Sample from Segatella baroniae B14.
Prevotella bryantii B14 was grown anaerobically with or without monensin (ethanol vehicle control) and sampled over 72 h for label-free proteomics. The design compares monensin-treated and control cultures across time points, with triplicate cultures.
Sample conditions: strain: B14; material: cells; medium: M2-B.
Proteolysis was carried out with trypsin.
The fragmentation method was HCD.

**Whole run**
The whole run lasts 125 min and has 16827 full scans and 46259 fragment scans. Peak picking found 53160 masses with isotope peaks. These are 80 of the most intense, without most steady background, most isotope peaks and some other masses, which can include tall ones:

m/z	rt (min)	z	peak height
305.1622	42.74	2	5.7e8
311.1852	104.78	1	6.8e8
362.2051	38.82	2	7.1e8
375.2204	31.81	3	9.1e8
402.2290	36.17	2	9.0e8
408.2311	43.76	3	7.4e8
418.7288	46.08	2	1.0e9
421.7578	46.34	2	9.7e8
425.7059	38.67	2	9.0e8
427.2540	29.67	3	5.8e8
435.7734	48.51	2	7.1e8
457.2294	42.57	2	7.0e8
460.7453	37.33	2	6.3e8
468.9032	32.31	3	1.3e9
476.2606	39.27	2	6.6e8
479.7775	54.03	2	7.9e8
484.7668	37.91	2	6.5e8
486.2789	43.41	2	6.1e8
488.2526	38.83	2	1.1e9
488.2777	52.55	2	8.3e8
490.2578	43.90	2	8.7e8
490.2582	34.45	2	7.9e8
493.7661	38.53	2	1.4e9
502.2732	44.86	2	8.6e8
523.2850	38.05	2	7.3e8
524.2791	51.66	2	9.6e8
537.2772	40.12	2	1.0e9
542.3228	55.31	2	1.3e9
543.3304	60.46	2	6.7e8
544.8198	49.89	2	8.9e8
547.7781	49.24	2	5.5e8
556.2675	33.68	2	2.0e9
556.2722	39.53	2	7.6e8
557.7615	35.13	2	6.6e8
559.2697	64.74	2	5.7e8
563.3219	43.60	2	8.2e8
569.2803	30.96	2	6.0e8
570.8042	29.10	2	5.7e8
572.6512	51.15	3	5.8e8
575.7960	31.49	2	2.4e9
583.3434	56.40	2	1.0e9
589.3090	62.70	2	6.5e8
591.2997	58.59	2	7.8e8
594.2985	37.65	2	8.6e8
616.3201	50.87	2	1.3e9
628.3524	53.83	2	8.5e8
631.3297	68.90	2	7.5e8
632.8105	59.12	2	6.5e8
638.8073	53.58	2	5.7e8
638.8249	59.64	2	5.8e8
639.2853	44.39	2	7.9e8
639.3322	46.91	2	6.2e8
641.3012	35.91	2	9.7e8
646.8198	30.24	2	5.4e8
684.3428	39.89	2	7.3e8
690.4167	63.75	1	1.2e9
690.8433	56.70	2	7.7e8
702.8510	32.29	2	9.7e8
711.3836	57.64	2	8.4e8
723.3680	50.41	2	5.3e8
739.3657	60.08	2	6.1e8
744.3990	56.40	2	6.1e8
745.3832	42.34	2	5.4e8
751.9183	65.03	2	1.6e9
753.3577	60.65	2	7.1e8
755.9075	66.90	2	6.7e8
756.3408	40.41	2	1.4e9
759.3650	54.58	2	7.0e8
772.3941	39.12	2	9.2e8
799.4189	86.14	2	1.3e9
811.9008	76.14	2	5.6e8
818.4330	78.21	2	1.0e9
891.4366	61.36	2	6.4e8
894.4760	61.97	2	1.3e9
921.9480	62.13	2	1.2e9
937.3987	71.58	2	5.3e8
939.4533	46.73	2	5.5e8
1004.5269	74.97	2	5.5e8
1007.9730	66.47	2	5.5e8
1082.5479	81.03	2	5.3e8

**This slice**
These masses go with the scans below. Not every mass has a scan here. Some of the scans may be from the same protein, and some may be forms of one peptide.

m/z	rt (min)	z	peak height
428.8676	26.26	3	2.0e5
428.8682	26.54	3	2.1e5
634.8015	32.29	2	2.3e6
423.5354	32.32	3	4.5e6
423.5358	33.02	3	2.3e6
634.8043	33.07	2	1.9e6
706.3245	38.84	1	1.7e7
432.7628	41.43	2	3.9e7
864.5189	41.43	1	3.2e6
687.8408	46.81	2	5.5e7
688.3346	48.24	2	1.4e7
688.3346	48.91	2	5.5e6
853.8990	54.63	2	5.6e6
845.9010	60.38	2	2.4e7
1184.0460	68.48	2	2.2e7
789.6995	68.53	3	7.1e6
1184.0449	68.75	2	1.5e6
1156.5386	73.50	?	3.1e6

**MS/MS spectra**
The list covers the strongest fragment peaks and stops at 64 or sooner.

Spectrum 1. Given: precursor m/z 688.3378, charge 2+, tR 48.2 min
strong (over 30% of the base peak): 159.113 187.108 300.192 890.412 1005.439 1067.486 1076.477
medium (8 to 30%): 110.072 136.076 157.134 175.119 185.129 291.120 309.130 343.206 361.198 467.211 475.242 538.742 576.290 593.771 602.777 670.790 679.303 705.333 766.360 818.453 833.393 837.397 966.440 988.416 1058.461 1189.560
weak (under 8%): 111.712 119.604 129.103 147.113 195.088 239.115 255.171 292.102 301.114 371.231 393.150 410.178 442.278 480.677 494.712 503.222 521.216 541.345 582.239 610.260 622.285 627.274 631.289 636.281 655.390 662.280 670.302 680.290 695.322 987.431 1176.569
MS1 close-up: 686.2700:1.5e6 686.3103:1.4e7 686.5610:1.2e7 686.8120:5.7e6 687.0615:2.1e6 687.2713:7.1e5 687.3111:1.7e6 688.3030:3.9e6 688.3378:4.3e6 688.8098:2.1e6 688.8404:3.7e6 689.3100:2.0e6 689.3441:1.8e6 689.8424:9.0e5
Top candidate: SVIAN(deam)GQETNWR - 90%
Protein: Outer membrane protein (PBR_0732, D8DT53, Segatella baroniae)
Matched peaks: 157.134 int(IA-28); 159.113 a2; 175.119 y1; 185.129 int(IA); 187.108 b2; 300.192 b3; 301.114 int(N(deam)GQ); 361.198 y2; 371.231 b4; 475.242 y3; 494.712 y8-17^2+; 503.222 y8^2+; 538.742 y9^2+; 576.290 y4; 705.333 y5; 833.393 y6; 890.412 y7; 987.431 y8-18; 988.416 y8-17; 1005.439 y8; 1058.461 y9-18; 1076.477 y9; 1189.560 y10

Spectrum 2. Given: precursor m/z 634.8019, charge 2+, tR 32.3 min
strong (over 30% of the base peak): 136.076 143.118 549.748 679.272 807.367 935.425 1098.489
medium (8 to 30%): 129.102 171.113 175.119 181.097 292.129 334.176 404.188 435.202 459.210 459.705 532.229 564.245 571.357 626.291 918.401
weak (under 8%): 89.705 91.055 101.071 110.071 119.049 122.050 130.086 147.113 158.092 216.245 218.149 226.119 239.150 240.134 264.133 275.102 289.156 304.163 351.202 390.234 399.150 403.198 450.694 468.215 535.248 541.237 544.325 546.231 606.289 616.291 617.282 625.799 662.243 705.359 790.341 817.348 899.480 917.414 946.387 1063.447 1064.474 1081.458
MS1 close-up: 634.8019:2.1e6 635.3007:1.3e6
Top candidate: GIYQKDEMER - 99%
Protein: Outer membrane protein (PBR_0732, D8DT53, Segatella baroniae)
Matched peaks: 101.071 imm Q; 136.076 imm Y; 143.118 a2; 158.092 y1-17; 171.113 b2; 175.119 y1; 264.133 int(YQ-28); 292.129 int(YQ); 304.163 y2; 334.176 b3; 404.188 y6^2+; 435.202 y3; 459.210 y7-18^2+; 459.705 y7-17^2+; 468.215 y7^2+; 535.248 int(YQKD); 541.237 y8-17^2+; 546.231 y4-18; 549.748 y8^2+; 564.245 y4; 606.289 y9^2+; 625.799 prec-18^2+; 626.291 prec-17^2+; 662.243 y5-17; 679.272 y5; 705.359 b6; 790.341 y6-17; 807.367 y6; 917.414 y7-18; 918.401 y7-17; 935.425 y7; 1081.458 y8-17; 1098.489 y8

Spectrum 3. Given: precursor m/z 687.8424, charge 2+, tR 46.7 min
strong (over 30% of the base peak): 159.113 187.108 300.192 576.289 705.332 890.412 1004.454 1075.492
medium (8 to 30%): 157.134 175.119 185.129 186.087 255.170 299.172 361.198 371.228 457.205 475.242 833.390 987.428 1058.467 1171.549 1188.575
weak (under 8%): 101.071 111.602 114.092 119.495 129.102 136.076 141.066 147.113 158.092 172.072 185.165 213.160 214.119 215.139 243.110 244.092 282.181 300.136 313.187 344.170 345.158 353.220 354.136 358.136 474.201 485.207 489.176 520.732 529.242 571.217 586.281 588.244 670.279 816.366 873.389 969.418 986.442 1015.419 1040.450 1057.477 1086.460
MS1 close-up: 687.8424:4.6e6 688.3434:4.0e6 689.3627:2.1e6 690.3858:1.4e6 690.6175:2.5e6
Compared with scan 1, the neutral mass is about 0.99 Da lighter. Shared peaks include that scan's b4, y1, y2, y3, y4, y5, y6 and y7. Moved by the same mass: that scan's y8 to 1004.454, y9 to 1075.492, y10 to 1188.575.
Top candidate: SVIANGQETNWR - 99%
Protein: Outer membrane protein (PBR_0732, D8DT53, Segatella baroniae)
Matched peaks: 101.071 imm Q; 157.134 int(IA-28); 158.092 y1-17; 159.113 a2; 172.072 int(NG); 175.119 y1; 185.129 int(IA); 185.165 int(VI-28); 186.087 int(AN); 187.108 b2; 213.160 int(VI); 243.110 int(ANG); 282.181 b3-18; 299.172 int(IAN); 300.192 b3; 344.170 y2-17; 353.220 b4-18; 361.198 y2; 371.228 b4; 475.242 y3; 529.242 y9-18^2+; 576.289 y4; 586.281 y10-17^2+; 705.332 y5; 816.366 y6-17; 833.390 y6; 873.389 y7-17; 890.412 y7; 986.442 y8-18; 987.428 y8-17; 1004.454 y8; 1057.477 y9-18; 1058.467 y9-17; 1075.492 y9; 1171.549 y10-17; 1188.575 y10

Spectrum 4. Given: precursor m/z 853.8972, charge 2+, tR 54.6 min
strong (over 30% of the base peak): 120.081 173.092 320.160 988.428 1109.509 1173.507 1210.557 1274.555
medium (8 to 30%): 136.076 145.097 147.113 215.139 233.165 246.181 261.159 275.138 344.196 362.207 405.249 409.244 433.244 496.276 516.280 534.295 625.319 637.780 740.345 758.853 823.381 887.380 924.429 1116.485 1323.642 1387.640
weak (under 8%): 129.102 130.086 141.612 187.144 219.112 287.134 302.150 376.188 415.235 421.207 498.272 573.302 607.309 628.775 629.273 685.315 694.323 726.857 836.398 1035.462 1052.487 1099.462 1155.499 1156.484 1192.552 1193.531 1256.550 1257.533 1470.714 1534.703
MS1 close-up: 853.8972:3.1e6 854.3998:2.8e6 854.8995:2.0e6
Top candidate: TAFLTGQTM(ox)DESYVK - 99%
Protein: Outer membrane protein (PBR_0732, D8DT53, Segatella baroniae)
Matched peaks: 120.081 imm F; 129.102 y1-18; 130.086 y1-17; 136.076 imm Y; 145.097 a2; 147.113 y1; 173.092 b2; 187.144 int(LT-28); 215.139 int(LT); 219.112 int(AF); 233.165 int(FL-28); 246.181 y2; 261.159 int(FL); 287.134 int(TGQ); 302.150 b3-18; 320.160 b3; 344.196 int(FLT-18); 362.207 int(FLT); 405.249 a4; 409.244 y3; 415.235 b4-18; 433.244 b4; 496.276 y4; 516.280 b5-18; 534.295 b5; 573.302 b6-18; 607.309 y5-18; 625.319 y5; 628.775 y11-18^2+; 629.273 y11-17^2+; 637.780 y11^2+; 685.315 y12-18^2+; 694.323 y12^2+; 740.345 y6; 758.853 y13-18^2+; 823.381 y7-64; 887.380 y7; 924.429 y8-64; 988.428 y8; 1052.487 y9-64; 1099.462 y9-17; 1109.509 y10-64; 1116.485 y9; 1155.499 y10-18; 1156.484 y10-17; 1173.507 y10; 1210.557 y11-64; 1256.550 y11-18; 1257.533 y11-17; 1274.555 y11; 1323.642 y12-64; 1387.640 y12; 1470.714 y13-64; 1534.703 y13

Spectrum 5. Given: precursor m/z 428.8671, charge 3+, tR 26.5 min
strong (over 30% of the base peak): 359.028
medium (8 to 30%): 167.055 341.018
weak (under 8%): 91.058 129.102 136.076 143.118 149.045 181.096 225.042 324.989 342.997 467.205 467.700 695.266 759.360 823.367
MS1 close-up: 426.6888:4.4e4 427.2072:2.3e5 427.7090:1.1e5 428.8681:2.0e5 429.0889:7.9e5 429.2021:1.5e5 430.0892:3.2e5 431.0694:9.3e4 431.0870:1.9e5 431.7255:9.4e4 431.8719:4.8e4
Top candidate: GIYQKDEM(ox)ER - 60%
Protein: Outer membrane protein (PBR_0732, D8DT53, Segatella baroniae), if the peptide is right
Matched peaks: 136.076 imm Y; 143.118 a2; 467.205 y7-18^2+; 467.700 y7-17^2+; 695.266 y5; 759.360 y6-64; 823.367 y6

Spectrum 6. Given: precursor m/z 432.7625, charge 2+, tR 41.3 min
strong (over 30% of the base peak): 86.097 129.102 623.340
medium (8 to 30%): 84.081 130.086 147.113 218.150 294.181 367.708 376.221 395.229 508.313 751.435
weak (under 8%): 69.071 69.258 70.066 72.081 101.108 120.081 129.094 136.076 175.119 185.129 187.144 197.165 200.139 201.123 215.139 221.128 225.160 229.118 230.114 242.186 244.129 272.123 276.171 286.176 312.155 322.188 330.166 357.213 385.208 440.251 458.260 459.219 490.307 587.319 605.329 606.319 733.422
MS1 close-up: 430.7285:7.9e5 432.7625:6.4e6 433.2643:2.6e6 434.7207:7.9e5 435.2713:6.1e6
Top candidate: IKDLTFK - 99%
Protein: Outer membrane protein (PBR_0732, D8DT53, Segatella baroniae)
Matched peaks: 84.081 imm K-17; 86.097 imm L/I; 101.108 imm K; 120.081 imm F; 129.102 y1-18; 130.086 y1-17; 147.113 y1; 187.144 int(LT-28); 201.123 int(DL-28); 215.139 int(LT); 225.160 b2-17; 229.118 int(DL); 242.186 b2; 244.129 int(KD); 276.171 y2-18; 286.176 b5^2+; 294.181 y2; 312.155 int(DLT-18); 330.166 int(DLT); 357.213 b3; 367.708 y6-17^2+; 376.221 y6^2+; 395.229 y3; 458.260 int(KDLT); 490.307 y4-18; 508.313 y4; 605.329 y5-18; 606.319 y5-17; 623.340 y5; 733.422 y6-18; 751.435 y6

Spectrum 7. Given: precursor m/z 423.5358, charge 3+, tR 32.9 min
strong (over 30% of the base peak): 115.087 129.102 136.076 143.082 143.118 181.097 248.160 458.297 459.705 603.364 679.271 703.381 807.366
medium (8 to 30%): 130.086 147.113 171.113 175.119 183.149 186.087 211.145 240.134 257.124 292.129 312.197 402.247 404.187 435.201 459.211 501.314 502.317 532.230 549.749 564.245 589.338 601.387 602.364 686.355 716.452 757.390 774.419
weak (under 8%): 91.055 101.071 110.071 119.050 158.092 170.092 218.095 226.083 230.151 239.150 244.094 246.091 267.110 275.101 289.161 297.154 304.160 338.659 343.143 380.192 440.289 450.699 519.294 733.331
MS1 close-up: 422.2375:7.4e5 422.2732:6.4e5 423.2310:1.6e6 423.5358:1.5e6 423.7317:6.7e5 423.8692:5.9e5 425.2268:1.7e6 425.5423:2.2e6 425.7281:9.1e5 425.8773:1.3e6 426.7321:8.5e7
Same neutral mass as scan 2, in a different charge state. Recurring here: scan 2's y1, y2, y3, y4, y5, y6, y6^2+ and y8^2+.
Top candidate: GIYQKDEMER - 99%
Protein: Outer membrane protein (PBR_0732, D8DT53, Segatella baroniae)
Matched peaks: 101.071 imm Q; 136.076 imm Y; 143.118 a2; 158.092 y1-17; 171.113 b2; 175.119 y1; 304.160 y2; 404.187 y6^2+; 435.201 y3; 459.211 y7-18^2+; 459.705 y7-17^2+; 549.749 y8^2+; 564.245 y4; 679.271 y5; 807.366 y6
Apparently also in the isolation window: AANMPITK (2+), giving 143.082 b2; 147.113 y1; 248.160 y2; 257.124 b3; 458.297 y4; 589.338 y5; 703.381 y6; 774.419 y7

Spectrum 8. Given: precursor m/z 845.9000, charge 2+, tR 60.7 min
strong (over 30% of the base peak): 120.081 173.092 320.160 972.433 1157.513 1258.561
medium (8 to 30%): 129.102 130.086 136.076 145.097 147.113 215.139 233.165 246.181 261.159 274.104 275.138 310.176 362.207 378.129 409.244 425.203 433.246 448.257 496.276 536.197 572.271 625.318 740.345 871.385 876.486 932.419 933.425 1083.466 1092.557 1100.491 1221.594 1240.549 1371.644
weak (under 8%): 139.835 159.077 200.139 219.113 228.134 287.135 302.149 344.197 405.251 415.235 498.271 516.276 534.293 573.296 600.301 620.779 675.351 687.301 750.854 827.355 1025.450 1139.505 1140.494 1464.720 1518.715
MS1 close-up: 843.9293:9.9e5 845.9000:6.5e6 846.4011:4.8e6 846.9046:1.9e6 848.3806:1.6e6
Compared with scan 4, this peptide measures about 15.99 Da lighter. Recurring here: scan 4's b4, b5, y1, y2, y3, y4, y5 and y6. Shifted by that mass: scan 4's y7 to 871.385, y8 to 972.433, y9 to 1100.491, y10 to 1157.513, y11 to 1258.561.
Top candidate: TAFLTGQTMDESYVK - 99%
Protein: Outer membrane protein (PBR_0732, D8DT53, Segatella baroniae)
Matched peaks: 120.081 imm F; 129.102 y1-18; 130.086 y1-17; 136.076 imm Y; 145.097 a2; 147.113 y1; 159.077 int(TG); 173.092 b2; 215.139 int(LT); 219.113 int(AF); 233.165 int(FL-28); 246.181 y2; 261.159 int(FL); 287.135 int(TGQ); 302.149 b3-18; 320.160 b3; 344.197 int(FLT-18); 362.207 int(FLT); 405.251 a4; 409.244 y3; 415.235 b4-18; 433.246 b4; 496.276 y4; 516.276 b5-18; 534.293 b5; 620.779 y11-18^2+; 625.318 y5; 740.345 y6; 750.854 y13-18^2+; 871.385 y7; 972.433 y8; 1083.466 y9-17; 1100.491 y9; 1139.505 y10-18; 1140.494 y10-17; 1157.513 y10; 1240.549 y11-18; 1258.561 y11; 1371.644 y12; 1518.715 y13

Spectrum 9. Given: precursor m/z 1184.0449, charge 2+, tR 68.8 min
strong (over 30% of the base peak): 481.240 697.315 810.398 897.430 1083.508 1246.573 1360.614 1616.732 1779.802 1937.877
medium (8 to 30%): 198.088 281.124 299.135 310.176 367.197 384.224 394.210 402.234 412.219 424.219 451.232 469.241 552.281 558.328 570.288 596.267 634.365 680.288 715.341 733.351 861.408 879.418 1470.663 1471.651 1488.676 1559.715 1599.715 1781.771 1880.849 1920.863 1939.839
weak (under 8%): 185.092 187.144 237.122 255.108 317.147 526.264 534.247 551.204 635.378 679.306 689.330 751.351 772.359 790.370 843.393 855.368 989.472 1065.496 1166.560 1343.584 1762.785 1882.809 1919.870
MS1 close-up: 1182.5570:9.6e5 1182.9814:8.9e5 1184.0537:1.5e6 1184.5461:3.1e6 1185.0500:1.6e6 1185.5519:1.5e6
Top candidate: GGTTLGTYGAQNYWSITDGNYK - 99%
Protein: Outer membrane protein (PBR_0732, D8DT53, Segatella baroniae)
Matched peaks: 198.088 b3-18; 299.135 b4-18; 310.176 y2; 317.147 b4; 412.219 b5-18; 424.219 y3; 469.241 b6-18; 481.240 y4; 570.288 b7-18; 596.267 y5; 679.306 y6-18; 680.288 y6-17; 697.315 y6; 733.351 b8-18; 790.370 b9-18; 810.398 y7; 861.408 b10-18; 879.418 b10; 897.430 y8; 989.472 b11-18; 1065.496 y9-18; 1083.508 y9; 1246.573 y10; 1343.584 y11-17; 1360.614 y11; 1470.663 b14; 1471.651 y12-17; 1488.676 y12; 1559.715 y13; 1599.715 y14-17; 1616.732 y14; 1779.802 y15; 1880.849 y16; 1919.870 y17-18; 1920.863 y17-18 isotope; 1937.877 y17

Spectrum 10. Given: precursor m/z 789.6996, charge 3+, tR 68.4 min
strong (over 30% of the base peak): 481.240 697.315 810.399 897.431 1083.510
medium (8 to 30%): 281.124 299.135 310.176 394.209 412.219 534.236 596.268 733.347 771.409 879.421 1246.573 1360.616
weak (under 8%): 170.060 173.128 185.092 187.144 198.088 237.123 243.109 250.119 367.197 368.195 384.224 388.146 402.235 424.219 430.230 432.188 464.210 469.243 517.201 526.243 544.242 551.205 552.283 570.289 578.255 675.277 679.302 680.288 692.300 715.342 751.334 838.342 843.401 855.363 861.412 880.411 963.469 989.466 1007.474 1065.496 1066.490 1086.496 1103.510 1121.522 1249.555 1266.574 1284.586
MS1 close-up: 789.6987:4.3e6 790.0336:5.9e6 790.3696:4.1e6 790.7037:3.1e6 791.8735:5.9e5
Same neutral mass as scan 9, in a different charge state and at about the same time. Shared peaks include scan 9's y4, y5, y6, y7, y8, y9, y10 and y11.
Top candidate: GGTTLGTYGAQNYWSITDGNYK - 99%
Protein: Outer membrane protein (PBR_0732, D8DT53, Segatella baroniae)
Matched peaks: 198.088 b3-18; 243.109 int(QN); 299.135 b4-18; 310.176 y2; 388.146 int(TDGN); 402.235 a5; 412.219 b5-18; 424.219 y3; 430.230 b5; 464.210 y4-17; 469.243 b6-18; 481.240 y4; 570.289 b7-18; 578.255 y5-18; 596.268 y5; 679.302 y6-18; 680.288 y6-17; 697.315 y6; 733.347 b8-18; 810.399 y7; 861.412 b10-18; 879.421 b10; 880.411 y8-17; 897.431 y8; 989.466 b11-18; 1007.474 b11; 1065.496 y9-18; 1066.490 y9-17; 1083.510 y9; 1103.510 b12-18; 1121.522 b12; 1246.573 y10; 1266.574 b13-18; 1284.586 b13; 1360.616 y11

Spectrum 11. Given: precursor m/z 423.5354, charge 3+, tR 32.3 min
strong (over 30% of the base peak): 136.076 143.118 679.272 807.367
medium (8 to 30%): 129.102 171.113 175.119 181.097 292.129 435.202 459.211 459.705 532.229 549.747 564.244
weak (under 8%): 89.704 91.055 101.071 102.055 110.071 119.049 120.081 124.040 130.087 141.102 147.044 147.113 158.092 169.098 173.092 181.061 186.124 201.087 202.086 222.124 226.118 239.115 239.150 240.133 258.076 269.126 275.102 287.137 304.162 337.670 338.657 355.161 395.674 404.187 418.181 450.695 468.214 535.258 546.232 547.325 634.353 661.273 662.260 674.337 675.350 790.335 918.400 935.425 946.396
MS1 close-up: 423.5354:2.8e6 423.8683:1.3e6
The same precursor as scan 7. Recurring here: scan 7's y1, y2, y3, y4, y5, y6, y6^2+ and y8^2+.
Top candidate: GIYQKDEMER - 99%
Protein: Outer membrane protein (PBR_0732, D8DT53, Segatella baroniae)
Matched peaks: 101.071 imm Q; 102.055 imm E; 136.076 imm Y; 143.118 a2; 158.092 y1-17; 171.113 b2; 175.119 y1; 287.137 y2-17; 292.129 int(YQ); 304.162 y2; 395.674 y6-17^2+; 404.187 y6^2+; 435.202 y3; 459.211 y7-18^2+; 459.705 y7-17^2+; 468.214 y7^2+; 546.232 y4-18; 549.747 y8^2+; 564.244 y4; 679.272 y5; 790.335 y6-17; 807.367 y6; 918.400 y7-17; 935.425 y7

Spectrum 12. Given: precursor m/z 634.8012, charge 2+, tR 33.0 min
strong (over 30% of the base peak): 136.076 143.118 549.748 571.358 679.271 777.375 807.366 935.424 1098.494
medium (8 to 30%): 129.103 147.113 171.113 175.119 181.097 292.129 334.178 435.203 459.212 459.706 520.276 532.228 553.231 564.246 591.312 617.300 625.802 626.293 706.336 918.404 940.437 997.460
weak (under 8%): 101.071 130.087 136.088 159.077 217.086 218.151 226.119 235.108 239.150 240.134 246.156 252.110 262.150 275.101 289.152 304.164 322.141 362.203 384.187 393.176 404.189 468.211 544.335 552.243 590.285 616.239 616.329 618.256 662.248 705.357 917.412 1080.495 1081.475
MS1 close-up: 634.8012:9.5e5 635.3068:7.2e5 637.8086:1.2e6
Same precursor as scan 2. Shared peaks include that scan's y4, y5, y6, y6^2+, y7, y7^2+, y8 and y8^2+.
Top candidate: GIYQKDEMER - 99%
Protein: Outer membrane protein (PBR_0732, D8DT53, Segatella baroniae)
Matched peaks: 101.071 imm Q; 136.076 imm Y; 143.118 a2; 171.113 b2; 175.119 y1; 292.129 int(YQ); 304.164 y2; 334.178 b3; 404.189 y6^2+; 435.203 y3; 459.212 y7-18^2+; 459.706 y7-17^2+; 468.211 y7^2+; 549.748 y8^2+; 564.246 y4; 625.802 prec-18^2+; 626.293 prec-17^2+; 662.248 y5-17; 679.271 y5; 705.357 b6; 807.366 y6; 917.412 y7-18; 918.404 y7-17; 935.424 y7; 1081.475 y8-17; 1098.494 y8

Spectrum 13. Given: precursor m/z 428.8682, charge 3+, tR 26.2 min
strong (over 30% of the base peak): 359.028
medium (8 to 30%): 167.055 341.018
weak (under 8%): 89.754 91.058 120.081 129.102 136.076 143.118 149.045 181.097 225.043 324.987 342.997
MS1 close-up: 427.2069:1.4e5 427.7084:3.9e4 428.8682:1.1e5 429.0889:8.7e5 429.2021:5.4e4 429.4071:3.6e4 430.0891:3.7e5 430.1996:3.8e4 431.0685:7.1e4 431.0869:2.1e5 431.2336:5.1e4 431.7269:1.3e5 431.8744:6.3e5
Top candidate: GIYQKDEM(ox)ER - 60%
Protein: Outer membrane protein (PBR_0732, D8DT53, Segatella baroniae), if the peptide is right
Matched peaks: 136.076 imm Y; 143.118 a2

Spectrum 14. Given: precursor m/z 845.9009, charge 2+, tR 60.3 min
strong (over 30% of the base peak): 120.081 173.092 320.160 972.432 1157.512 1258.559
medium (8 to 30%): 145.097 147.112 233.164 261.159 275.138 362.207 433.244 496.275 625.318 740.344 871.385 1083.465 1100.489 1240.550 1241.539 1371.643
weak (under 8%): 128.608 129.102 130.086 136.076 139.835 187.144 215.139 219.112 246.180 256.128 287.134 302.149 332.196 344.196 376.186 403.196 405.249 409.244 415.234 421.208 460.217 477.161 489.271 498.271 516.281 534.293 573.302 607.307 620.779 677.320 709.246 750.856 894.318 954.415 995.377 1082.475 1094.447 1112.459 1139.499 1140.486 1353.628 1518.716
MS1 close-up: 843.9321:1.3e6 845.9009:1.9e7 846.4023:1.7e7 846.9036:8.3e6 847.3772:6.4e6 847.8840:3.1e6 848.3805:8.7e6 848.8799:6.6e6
The same precursor as scan 8 and at about the same time. The peaks in common include that scan's y6, y7, y8, y9, y10, y11, y12 and y13.
Top candidate: TAFLTGQTMDESYVK - 99%
Protein: Outer membrane protein (PBR_0732, D8DT53, Segatella baroniae)
Matched peaks: 120.081 imm F; 129.102 y1-18; 130.086 y1-17; 136.076 imm Y; 145.097 a2; 147.112 y1; 173.092 b2; 187.144 int(LT-28); 215.139 int(LT); 219.112 int(AF); 233.164 int(FL-28); 246.180 y2; 261.159 int(FL); 287.134 int(TGQ); 302.149 b3-18; 320.160 b3; 332.196 int(AFL); 344.196 int(FLT-18); 362.207 int(FLT); 405.249 a4; 409.244 y3; 415.234 b4-18; 433.244 b4; 477.161 int(TMDE); 496.275 y4; 516.281 b5-18; 534.293 b5; 573.302 b6-18; 607.307 y5-18; 620.779 y11-18^2+; 625.318 y5; 677.320 y12-18^2+; 740.344 y6; 750.856 y13-18^2+; 871.385 y7; 954.415 y8-18; 972.432 y8; 1082.475 y9-18; 1083.465 y9-17; 1100.489 y9; 1139.499 y10-18; 1140.486 y10-17; 1157.512 y10; 1240.550 y11-18; 1241.539 y11-17; 1258.559 y11; 1353.628 y12-18; 1371.643 y12; 1518.716 y13

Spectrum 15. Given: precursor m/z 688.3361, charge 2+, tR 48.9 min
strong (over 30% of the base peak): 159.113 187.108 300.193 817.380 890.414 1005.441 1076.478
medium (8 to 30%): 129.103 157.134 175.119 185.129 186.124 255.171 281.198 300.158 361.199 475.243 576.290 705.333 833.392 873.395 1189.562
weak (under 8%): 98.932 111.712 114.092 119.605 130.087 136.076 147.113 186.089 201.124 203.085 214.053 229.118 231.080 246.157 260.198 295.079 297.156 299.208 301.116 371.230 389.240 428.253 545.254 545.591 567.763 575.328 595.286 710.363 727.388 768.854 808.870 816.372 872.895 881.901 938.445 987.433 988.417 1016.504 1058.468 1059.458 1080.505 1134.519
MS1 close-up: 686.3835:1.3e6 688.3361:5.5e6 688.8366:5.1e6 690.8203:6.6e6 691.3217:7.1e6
Same precursor as scan 1. Recurring here: that scan's y3, y4, y5, y6, y7, y8, y9 and y10.
Top candidate: SVIAN(deam)GQETNWR - 99%
Protein: Outer membrane protein (PBR_0732, D8DT53, Segatella baroniae)
Matched peaks: 157.134 int(IA-28); 159.113 a2; 175.119 y1; 185.129 int(IA); 186.089 int(GQ); 187.108 b2; 300.158 int(IAN(deam)); 300.193 b3; 301.116 int(N(deam)GQ); 361.199 y2; 371.230 b4; 475.243 y3; 576.290 y4; 595.286 y10^2+; 705.333 y5; 816.372 y6-17; 833.392 y6; 873.395 y7-17; 890.414 y7; 987.433 y8-18; 988.417 y8-17; 1005.441 y8; 1058.468 y9-18; 1059.458 y9-17; 1076.478 y9; 1189.562 y10

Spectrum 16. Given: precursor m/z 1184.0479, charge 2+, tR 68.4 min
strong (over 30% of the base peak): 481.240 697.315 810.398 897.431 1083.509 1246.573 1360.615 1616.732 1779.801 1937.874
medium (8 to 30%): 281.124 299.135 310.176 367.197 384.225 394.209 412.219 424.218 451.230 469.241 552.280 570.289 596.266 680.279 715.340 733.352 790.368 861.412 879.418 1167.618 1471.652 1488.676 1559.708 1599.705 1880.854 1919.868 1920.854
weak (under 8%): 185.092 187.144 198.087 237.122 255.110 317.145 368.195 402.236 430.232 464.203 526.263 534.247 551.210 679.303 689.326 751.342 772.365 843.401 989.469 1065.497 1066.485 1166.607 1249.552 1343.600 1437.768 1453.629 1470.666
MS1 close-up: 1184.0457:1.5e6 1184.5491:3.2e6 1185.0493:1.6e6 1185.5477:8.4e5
The same neutral mass as scan 10, in a different charge state and at about the same time. Recurring here: scan 10's y4, y5, y6, y7, y8, y9, y10 and y11.
Top candidate: GGTTLGTYGAQNYWSITDGNYK - 99%
Protein: Outer membrane protein (PBR_0732, D8DT53, Segatella baroniae)
Matched peaks: 198.087 b3-18; 299.135 b4-18; 310.176 y2; 317.145 b4; 402.236 a5; 412.219 b5-18; 424.218 y3; 430.232 b5; 469.241 b6-18; 481.240 y4; 570.289 b7-18; 596.266 y5; 679.303 y6-18; 697.315 y6; 733.352 b8-18; 790.368 b9-18; 810.398 y7; 861.412 b10-18; 879.418 b10; 897.431 y8; 989.469 b11-18; 1065.497 y9-18; 1066.485 y9-17; 1083.509 y9; 1246.573 y10; 1343.600 y11-17; 1360.615 y11; 1453.629 b14-17; 1470.666 b14; 1471.652 y12-17; 1488.676 y12; 1559.708 y13; 1599.705 y14-17; 1616.732 y14; 1779.801 y15; 1880.854 y16; 1919.868 y17-18; 1920.854 y17-17; 1937.874 y17

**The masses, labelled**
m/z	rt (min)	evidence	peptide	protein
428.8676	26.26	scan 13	GIYQKDEM(ox)ER (uncertain)	Outer membrane protein (D8DT53), if the peptide is right
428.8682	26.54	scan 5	GIYQKDEM(ox)ER (uncertain)	Outer membrane protein (D8DT53), if the peptide is right
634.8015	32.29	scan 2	GIYQKDEMER	Outer membrane protein (D8DT53)
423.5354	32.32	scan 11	GIYQKDEMER	Outer membrane protein (D8DT53)
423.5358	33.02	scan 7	GIYQKDEMER	Outer membrane protein (D8DT53)
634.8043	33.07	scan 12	GIYQKDEMER	Outer membrane protein (D8DT53)
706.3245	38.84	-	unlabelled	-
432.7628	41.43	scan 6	IKDLTFK	Outer membrane protein (D8DT53)
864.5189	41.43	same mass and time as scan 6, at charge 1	IKDLTFK	Outer membrane protein (D8DT53)
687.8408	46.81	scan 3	SVIANGQETNWR	Outer membrane protein (D8DT53)
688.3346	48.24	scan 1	SVIAN(deam)GQETNWR	Outer membrane protein (D8DT53)
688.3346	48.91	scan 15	SVIAN(deam)GQETNWR	Outer membrane protein (D8DT53)
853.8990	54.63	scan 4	TAFLTGQTM(ox)DESYVK	Outer membrane protein (D8DT53)
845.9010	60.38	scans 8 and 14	TAFLTGQTMDESYVK	Outer membrane protein (D8DT53)
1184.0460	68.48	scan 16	GGTTLGTYGAQNYWSITDGNYK	Outer membrane protein (D8DT53)
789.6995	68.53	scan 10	GGTTLGTYGAQNYWSITDGNYK	Outer membrane protein (D8DT53)
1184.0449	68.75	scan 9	GGTTLGTYGAQNYWSITDGNYK	Outer membrane protein (D8DT53)
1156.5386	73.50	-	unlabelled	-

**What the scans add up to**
- Scans 1, 2, 3, 4, 6, 7, 8, 9, 10, 11, 12, 14, 15 and 16: 5 peptides of Outer membrane protein (PBR_0732, D8DT53, Segatella baroniae). These scans cover residues 280-328, 364-373 and 478-484 of its 1106 residues. Scans 5 and 13 may belong here too.